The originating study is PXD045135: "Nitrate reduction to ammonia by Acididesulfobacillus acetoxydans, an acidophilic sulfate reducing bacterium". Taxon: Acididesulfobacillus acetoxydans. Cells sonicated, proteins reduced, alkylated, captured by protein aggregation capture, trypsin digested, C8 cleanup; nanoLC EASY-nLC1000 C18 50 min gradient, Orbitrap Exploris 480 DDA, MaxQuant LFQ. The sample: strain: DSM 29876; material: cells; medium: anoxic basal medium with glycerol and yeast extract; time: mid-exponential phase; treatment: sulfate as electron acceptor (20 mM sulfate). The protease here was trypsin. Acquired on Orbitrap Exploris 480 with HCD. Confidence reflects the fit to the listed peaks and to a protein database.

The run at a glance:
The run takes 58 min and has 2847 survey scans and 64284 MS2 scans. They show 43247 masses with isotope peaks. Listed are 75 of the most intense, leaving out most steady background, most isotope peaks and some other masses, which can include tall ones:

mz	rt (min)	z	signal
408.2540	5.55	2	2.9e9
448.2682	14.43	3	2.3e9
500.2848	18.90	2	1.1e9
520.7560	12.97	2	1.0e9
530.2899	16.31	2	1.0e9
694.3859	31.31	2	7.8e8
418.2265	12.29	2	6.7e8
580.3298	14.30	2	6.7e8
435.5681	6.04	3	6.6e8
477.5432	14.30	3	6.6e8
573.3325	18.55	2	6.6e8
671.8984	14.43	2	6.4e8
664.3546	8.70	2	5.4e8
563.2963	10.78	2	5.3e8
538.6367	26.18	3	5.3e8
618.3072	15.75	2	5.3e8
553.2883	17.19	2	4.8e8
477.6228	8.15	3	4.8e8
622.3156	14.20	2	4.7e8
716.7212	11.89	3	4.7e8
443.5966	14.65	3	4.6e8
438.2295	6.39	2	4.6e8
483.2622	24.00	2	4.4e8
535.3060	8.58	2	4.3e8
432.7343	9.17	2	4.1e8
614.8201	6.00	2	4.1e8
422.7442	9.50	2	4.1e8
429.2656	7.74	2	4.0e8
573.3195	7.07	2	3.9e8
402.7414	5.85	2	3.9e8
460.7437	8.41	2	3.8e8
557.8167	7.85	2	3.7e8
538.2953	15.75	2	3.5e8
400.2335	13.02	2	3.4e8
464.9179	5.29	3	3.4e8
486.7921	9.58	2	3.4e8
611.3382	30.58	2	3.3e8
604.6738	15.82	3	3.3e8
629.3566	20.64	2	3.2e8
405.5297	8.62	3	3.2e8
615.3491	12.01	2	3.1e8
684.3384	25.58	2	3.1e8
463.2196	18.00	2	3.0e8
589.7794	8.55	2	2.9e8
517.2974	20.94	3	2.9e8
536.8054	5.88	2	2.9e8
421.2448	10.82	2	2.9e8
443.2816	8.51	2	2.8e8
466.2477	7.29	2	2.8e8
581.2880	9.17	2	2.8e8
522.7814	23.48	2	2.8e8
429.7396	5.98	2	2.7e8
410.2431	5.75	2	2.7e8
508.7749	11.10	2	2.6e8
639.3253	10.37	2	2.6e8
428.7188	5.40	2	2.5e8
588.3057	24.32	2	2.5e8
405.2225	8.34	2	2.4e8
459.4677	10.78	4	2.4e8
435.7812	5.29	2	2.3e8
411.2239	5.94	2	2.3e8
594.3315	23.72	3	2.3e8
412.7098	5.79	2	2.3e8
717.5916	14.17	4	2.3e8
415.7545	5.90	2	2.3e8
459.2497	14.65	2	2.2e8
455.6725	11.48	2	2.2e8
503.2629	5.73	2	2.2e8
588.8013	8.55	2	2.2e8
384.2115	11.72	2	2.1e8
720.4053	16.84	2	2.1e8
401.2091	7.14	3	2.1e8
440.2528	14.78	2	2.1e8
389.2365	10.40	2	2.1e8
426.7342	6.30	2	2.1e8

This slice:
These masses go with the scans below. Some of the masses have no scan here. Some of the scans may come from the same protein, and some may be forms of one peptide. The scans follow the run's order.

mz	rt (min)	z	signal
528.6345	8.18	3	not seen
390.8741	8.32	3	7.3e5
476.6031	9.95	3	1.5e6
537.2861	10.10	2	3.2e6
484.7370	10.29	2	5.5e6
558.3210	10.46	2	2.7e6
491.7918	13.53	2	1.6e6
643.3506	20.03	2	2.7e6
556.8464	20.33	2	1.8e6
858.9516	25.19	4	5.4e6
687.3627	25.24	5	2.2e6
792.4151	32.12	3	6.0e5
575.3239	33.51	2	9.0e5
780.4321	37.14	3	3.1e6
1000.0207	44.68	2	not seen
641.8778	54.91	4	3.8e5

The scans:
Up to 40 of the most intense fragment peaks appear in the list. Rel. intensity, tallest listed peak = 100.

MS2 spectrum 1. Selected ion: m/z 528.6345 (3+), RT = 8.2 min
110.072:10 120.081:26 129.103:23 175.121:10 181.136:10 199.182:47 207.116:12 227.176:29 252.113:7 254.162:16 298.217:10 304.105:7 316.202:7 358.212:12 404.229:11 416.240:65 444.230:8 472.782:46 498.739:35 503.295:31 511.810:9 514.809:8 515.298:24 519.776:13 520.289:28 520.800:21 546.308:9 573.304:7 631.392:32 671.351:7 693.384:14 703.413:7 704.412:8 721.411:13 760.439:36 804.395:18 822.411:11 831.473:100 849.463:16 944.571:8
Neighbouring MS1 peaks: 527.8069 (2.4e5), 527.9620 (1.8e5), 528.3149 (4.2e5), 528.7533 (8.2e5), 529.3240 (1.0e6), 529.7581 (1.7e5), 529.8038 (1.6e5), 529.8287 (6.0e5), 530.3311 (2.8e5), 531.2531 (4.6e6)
Best match: RAVQESPIVTERAK (weak)
Identified fragments: 503.295 = y4; 703.413 = y6; 671.351 = b6; 129.103 = y1-H2O

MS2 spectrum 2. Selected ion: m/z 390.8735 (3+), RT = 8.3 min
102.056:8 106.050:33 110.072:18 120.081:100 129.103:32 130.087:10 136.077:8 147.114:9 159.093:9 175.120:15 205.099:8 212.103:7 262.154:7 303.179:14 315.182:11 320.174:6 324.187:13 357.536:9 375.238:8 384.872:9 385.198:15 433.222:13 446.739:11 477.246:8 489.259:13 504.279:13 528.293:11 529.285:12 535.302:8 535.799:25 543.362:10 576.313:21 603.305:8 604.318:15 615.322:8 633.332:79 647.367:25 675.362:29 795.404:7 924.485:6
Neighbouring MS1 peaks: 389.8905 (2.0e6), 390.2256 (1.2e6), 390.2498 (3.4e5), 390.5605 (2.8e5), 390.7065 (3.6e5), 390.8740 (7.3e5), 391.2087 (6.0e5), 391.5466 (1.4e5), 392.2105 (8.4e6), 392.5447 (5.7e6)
Best match: no confident match

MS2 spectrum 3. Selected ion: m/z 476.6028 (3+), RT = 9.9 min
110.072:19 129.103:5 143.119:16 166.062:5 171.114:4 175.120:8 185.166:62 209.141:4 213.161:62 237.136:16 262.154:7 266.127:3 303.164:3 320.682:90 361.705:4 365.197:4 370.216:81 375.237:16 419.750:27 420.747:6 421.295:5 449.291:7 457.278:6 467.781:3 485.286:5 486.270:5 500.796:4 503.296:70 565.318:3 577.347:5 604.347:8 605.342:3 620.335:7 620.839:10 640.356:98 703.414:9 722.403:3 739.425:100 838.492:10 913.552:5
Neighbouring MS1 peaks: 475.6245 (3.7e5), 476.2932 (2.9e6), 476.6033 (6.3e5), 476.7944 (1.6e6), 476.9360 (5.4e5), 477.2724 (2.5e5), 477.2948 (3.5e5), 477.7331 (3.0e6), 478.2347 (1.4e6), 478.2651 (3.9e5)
Best match: AVQESPIVTERAK (very strong)
Identified fragments: 503.296 = y4; 604.347 = y5; 703.414 = y6; 913.552 = y8; 457.278 = y8++; 500.796 = y9++; 565.318 = y10++; 171.114 = b2; 129.103 = y1-H2O; 485.286 = y4-H2O; 486.270 = y4-NH3; 620.335 = y11-H2O++; 620.839 = y11-NH3++; 143.119 = a2
Looks chimeric with: LVVHQLSR/2 at m/z 476.29, with 175.120 = y1; 213.161 = b2; 262.154 = y2; 375.237 = y3; 449.291 = b4; 577.347 = b5; 640.356 = y5; 739.425 = y6; 838.492 = y7

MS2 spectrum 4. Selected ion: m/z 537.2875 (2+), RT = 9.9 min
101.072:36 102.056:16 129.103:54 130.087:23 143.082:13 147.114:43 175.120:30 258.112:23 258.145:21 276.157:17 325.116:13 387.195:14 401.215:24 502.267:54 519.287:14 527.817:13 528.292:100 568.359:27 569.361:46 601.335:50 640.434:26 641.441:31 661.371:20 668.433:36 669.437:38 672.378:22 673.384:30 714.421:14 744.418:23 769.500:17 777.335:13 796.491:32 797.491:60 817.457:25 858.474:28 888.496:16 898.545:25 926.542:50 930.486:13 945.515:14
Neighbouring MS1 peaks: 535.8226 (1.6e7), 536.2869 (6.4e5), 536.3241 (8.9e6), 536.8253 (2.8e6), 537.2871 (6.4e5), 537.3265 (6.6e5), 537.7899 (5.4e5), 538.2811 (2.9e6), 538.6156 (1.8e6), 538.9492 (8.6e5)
Best match: QSGSLVTPER (very strong)
Identified fragments: 175.120 = y1; 401.215 = y3; 502.267 = y4; 601.335 = y5; 714.421 = y6; 858.474 = y8; 945.515 = y9; 101.072 = a1; 258.145 = internal GSL; 102.056 = E immonium

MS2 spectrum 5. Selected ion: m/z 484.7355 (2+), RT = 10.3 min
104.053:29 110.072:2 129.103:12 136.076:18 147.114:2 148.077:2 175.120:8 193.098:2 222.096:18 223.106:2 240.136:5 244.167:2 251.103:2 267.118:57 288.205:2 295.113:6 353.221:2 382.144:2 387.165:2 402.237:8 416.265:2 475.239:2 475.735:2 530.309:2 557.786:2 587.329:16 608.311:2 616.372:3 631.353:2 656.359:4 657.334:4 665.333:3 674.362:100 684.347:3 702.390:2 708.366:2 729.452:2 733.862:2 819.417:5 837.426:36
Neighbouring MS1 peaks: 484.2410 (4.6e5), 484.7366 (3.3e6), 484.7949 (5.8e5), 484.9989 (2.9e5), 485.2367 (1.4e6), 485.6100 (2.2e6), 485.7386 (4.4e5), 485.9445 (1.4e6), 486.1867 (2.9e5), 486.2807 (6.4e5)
Best match: MYSGNQLR (very strong)
Identified fragments: 175.120 = y1; 288.205 = y2; 416.265 = y3; 530.309 = y4; 587.329 = y5; 674.362 = y6; 837.426 = y7; 295.113 = b2; 382.144 = b3; 657.334 = y6-NH3; 819.417 = y7-H2O; 267.118 = a2; 475.735 = p-H2O++; 251.103 = internal YS; 387.165 = internal SGNQ; 104.053 = M immonium; 136.076 = Y immonium

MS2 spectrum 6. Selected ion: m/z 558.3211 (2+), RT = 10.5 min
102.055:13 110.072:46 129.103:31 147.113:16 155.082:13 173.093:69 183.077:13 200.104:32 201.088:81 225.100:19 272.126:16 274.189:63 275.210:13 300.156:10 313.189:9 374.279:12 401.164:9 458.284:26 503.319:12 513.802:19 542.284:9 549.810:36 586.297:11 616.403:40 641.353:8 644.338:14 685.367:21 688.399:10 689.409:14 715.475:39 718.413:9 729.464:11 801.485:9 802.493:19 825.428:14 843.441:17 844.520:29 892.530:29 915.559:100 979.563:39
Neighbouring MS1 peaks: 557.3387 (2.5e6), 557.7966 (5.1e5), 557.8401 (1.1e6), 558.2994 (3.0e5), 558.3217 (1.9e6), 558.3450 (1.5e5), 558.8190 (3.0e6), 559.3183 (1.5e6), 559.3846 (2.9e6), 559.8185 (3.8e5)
Best match: AEAEVLEVKK (very strong)
Identified fragments: 147.113 = y1; 275.210 = y2; 374.279 = y3; 503.319 = y4; 616.403 = y5; 715.475 = y6; 844.520 = y7; 915.559 = y8; 458.284 = y8++; 201.088 = b2; 272.126 = b3; 401.164 = b4; 129.103 = y1-H2O; 513.802 = y9-H2O++; 183.077 = b2-H2O; 173.093 = a2; 549.810 = p-NH3++; 300.156 = internal AEV; 102.055 = E immonium

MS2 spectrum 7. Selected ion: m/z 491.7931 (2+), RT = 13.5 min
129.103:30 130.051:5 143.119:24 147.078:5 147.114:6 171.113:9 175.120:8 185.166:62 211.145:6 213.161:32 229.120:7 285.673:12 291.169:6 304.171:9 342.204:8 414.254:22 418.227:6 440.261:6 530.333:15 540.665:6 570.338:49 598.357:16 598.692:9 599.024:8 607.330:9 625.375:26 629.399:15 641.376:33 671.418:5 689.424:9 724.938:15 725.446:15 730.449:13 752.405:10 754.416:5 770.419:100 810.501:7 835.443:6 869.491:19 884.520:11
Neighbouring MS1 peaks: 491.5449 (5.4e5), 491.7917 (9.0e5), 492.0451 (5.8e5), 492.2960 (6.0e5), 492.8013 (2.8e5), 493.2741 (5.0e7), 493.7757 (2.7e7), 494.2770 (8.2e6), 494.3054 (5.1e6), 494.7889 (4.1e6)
Best match: IVEAPLQGR (very strong)
Identified fragments: 175.120 = y1; 570.338 = y5; 285.673 = y5++; 641.376 = y6; 770.419 = y7; 869.491 = y8; 213.161 = b2; 342.204 = b3; 752.405 = y7-H2O; 185.166 = a2; 211.145 = internal PL; 229.120 = internal VE
Looks chimeric with: VGPTVAAAVAK/2 at m/z 492.30, with 147.114 = y1; 530.333 = y6; 629.399 = y7; 730.449 = y8; 884.520 = y10

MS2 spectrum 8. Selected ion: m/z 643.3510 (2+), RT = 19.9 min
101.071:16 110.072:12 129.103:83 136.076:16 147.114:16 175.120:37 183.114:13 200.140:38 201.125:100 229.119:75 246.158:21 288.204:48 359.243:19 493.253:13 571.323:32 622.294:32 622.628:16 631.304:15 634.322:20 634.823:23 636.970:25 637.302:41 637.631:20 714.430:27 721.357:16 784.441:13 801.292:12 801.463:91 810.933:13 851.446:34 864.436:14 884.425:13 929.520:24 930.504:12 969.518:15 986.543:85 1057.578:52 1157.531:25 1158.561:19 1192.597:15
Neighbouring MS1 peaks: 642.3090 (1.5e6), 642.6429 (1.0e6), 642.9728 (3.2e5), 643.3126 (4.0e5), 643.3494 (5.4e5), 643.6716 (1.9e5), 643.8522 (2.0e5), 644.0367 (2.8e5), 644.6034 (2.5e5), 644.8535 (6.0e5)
Best match: DLAGQSNQILAR (very strong)
Identified fragments: 175.120 = y1; 246.158 = y2; 359.243 = y3; 714.430 = y6; 801.463 = y7; 929.520 = y8; 986.543 = y9; 1057.578 = y10; 229.119 = b2; 784.441 = y7-NH3; 969.518 = y9-NH3; 201.125 = a2; 101.071 = Q immonium

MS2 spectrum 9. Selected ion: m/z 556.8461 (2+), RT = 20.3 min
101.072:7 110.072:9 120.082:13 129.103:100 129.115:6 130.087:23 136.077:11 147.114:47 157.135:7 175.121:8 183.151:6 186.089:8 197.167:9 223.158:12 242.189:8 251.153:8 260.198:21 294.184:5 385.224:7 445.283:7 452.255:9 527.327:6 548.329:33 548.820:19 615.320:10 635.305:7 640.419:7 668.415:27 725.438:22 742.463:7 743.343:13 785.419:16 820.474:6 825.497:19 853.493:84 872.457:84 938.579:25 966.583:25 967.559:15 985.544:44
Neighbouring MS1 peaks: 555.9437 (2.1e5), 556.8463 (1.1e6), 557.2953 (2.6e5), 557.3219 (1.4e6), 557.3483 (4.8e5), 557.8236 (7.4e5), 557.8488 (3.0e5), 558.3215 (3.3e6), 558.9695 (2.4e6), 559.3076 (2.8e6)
Best match: RVEGLLGQIK (very strong)
Identified fragments: 147.114 = y1; 260.198 = y2; 445.283 = y4; 385.224 = b3; 668.415 = b6; 725.438 = b7; 853.493 = b8; 966.583 = b9; 129.103 = y1-H2O; 130.087 = y1-NH3; 938.579 = y9-H2O; 129.115 = a1; 640.419 = a6; 825.497 = a8; 548.329 = p-NH3++; 186.089 = internal GQ; 101.072 = Q immonium
Looks chimeric with: KLSGLYGTFK/2 at m/z 557.32, with 242.189 = b2; 294.184 = y2; 452.255 = y4; 615.320 = y5; 872.457 = y8; 985.544 = y9

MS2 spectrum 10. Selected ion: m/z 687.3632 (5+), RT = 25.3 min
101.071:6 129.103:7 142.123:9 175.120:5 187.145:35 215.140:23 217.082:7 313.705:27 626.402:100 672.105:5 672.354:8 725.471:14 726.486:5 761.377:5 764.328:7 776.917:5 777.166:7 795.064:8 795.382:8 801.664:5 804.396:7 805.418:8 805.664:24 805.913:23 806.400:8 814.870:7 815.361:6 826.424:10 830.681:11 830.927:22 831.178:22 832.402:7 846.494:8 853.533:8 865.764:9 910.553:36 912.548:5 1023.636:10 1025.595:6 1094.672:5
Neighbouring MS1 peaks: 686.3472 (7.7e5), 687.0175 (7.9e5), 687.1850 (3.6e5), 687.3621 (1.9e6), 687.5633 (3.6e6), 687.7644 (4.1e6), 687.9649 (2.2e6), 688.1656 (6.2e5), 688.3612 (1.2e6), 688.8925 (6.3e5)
Best match: ITDGGGGGRPDMAQAGGKDPGKVSEALGQVPQIIR (strong)
Identified fragments: 175.120 = y1; 626.402 = y5; 313.705 = y5++; 725.471 = y6; 853.533 = y7; 910.553 = y8; 1023.636 = y9; 1094.672 = y10; 846.494 = y16++; 215.140 = b2; 187.145 = a2; 217.082 = internal TD; 101.071 = Q immonium

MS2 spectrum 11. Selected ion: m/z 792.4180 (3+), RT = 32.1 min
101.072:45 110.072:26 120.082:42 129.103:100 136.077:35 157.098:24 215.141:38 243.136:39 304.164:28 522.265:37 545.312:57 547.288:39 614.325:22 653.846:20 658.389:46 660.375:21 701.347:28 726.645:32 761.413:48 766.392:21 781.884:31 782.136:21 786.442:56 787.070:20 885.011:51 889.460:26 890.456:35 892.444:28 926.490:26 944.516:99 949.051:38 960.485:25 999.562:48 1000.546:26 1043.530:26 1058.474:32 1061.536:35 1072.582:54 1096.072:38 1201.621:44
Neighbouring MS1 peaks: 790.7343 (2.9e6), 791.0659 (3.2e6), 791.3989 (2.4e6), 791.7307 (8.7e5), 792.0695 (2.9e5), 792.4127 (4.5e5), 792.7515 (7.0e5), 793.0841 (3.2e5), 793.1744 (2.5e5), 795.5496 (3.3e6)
Best match: LEEKNFQATLEQGTQILQER (very strong)
Identified fragments: 304.164 = y2; 545.312 = y4; 658.389 = y5; 786.442 = y6; 944.516 = y8; 1072.582 = y9; 1201.621 = y10; 243.136 = b2; 614.325 = b5; 889.460 = b7; 960.485 = b8; 1061.536 = b9; 1043.530 = b9-H2O; 522.265 = b9-H2O++; 215.141 = a2; 101.072 = Q immonium; 120.082 = F immonium

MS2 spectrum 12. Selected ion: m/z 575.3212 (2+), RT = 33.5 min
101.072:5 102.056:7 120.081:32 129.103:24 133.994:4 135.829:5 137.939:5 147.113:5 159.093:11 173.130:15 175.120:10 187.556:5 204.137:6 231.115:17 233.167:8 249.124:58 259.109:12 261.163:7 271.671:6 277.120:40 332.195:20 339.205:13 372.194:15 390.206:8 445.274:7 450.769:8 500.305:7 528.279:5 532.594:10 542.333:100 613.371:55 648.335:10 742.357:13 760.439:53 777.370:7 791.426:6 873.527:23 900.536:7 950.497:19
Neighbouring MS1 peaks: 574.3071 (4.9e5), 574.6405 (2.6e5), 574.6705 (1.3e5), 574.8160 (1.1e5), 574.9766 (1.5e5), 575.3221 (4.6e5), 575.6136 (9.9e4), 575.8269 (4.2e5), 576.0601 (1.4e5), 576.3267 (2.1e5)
Best match: EFLFAPLQGK (very strong)
Identified fragments: 147.113 = y1; 204.137 = y2; 332.195 = y3; 445.274 = y4; 542.333 = y5; 271.671 = y5++; 613.371 = y6; 760.439 = y7; 873.527 = y8; 277.120 = b2; 390.206 = b3; 129.103 = y1-H2O; 259.109 = b2-H2O; 372.194 = b3-H2O; 102.056 = a1; 249.124 = a2; 233.167 = internal FL-CO; 261.163 = internal FL; 339.205 = internal PLQ; 101.072 = Q immonium; 120.081 = F immonium

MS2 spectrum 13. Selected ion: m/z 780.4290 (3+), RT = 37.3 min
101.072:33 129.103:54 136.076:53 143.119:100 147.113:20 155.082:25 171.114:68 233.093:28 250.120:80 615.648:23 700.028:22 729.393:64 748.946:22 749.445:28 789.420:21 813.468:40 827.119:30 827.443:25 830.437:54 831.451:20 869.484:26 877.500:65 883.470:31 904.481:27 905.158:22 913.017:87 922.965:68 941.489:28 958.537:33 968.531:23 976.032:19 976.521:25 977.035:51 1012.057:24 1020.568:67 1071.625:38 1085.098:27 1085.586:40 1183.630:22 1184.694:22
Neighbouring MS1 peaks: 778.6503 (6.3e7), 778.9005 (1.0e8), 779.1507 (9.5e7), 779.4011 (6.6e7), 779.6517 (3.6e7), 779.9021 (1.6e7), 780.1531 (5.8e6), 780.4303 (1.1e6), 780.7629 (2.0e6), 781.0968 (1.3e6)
Best match: GLESQAQELAQILKTPASEVAR (very strong)
Identified fragments: 729.393 = y7; 830.437 = y8; 958.537 = y9; 1071.625 = y10; 1184.694 = y11; 748.946 = y14++; 813.468 = y15++; 877.500 = y16++; 913.017 = y17++; 1020.568 = y19++; 171.114 = b2; 968.531 = y18-NH3++; 1012.057 = y19-NH3++; 143.119 = a2; 101.072 = Q immonium; 749.445 = y14++ M+1

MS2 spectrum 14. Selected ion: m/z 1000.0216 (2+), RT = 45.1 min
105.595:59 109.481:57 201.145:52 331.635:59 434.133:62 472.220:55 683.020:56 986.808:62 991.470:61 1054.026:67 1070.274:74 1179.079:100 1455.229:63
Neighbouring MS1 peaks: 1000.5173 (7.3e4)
Best match: unidentified

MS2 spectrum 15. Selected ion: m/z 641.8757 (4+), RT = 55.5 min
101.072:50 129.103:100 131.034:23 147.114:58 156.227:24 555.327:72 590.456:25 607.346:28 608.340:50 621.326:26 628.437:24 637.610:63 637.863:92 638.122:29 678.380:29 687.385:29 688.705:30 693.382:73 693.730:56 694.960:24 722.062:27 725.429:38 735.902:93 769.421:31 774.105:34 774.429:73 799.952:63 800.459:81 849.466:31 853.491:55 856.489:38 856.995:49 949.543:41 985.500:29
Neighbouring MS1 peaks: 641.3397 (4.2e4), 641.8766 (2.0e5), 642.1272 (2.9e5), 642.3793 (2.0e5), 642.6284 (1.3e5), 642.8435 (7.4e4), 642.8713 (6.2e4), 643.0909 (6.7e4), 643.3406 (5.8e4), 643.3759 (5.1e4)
Relative to scan 9, this peptide measures about 1451.80 Da heavier. Recurring here: that scan's b7, b8 and y1.
Best match: RVEGLLGQIKDLDREVQQLQVK (strong)
Identified fragments: 147.114 = y1; 678.380 = y11++; 735.902 = y12++; 799.952 = y13++; 856.489 = y14++; 555.327 = b5; 725.429 = b7; 853.491 = b8; 693.382 = b18+++; 129.103 = y1-H2O; 949.543 = b9-NH3; 637.610 = p-NH3++++; 101.072 = Q immonium; 637.863 = p-NH3++++ M+1; 800.459 = y13++ M+1; 856.995 = y14++ M+1

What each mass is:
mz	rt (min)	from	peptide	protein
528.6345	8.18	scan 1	RAVQESPIVTERAK (uncertain)	alaS, if the peptide is right
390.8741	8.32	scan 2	unassigned	-
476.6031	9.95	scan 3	AVQESPIVTERAK	alaS
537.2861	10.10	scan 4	QSGSLVTPER	alaS
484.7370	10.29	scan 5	MYSGNQLR	alaS
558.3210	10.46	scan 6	AEAEVLEVKK	alaS
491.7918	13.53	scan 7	IVEAPLQGR	4Fe-4S ferredoxin, iron-sulfur binding domain protein (A0A8S0VWI9)
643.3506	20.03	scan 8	DLAGQSNQILAR	Adenosylcobinamide kinase (A0A8S0Y384)
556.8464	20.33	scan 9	RVEGLLGQIK	alaS
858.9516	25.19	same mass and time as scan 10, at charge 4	ITDGGGGGRPDMAQAGGKDPGKVSEALGQVPQIIR	alaS
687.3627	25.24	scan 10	ITDGGGGGRPDMAQAGGKDPGKVSEALGQVPQIIR	alaS
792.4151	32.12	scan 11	LEEKNFQATLEQGTQILQER	alaS
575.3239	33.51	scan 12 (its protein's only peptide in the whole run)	EFLFAPLQGK	Nicotinate phosphoribosyltransferase/nicotinate-nucleotide diphosphorylase (Carboxylating) (A0A8S0W2R7) (rests on one peptide)
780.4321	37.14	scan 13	GLESQAQELAQILKTPASEVAR	alaS
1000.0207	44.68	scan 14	unassigned	-
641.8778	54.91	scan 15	RVEGLLGQIKDLDREVQQLQVK	alaS

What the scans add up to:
- Scans 3, 4, 5, 6, 9, 10, 11, 13 and 15: 9 peptides of Alanine--tRNA ligase (alaS, A0A8S0WYL7). These scans cover residues 1-8, 351-370, 437-449, 515-524, 583-592, 708-751 and 837-871 of its 875 residues. Scan 1 may belong here too.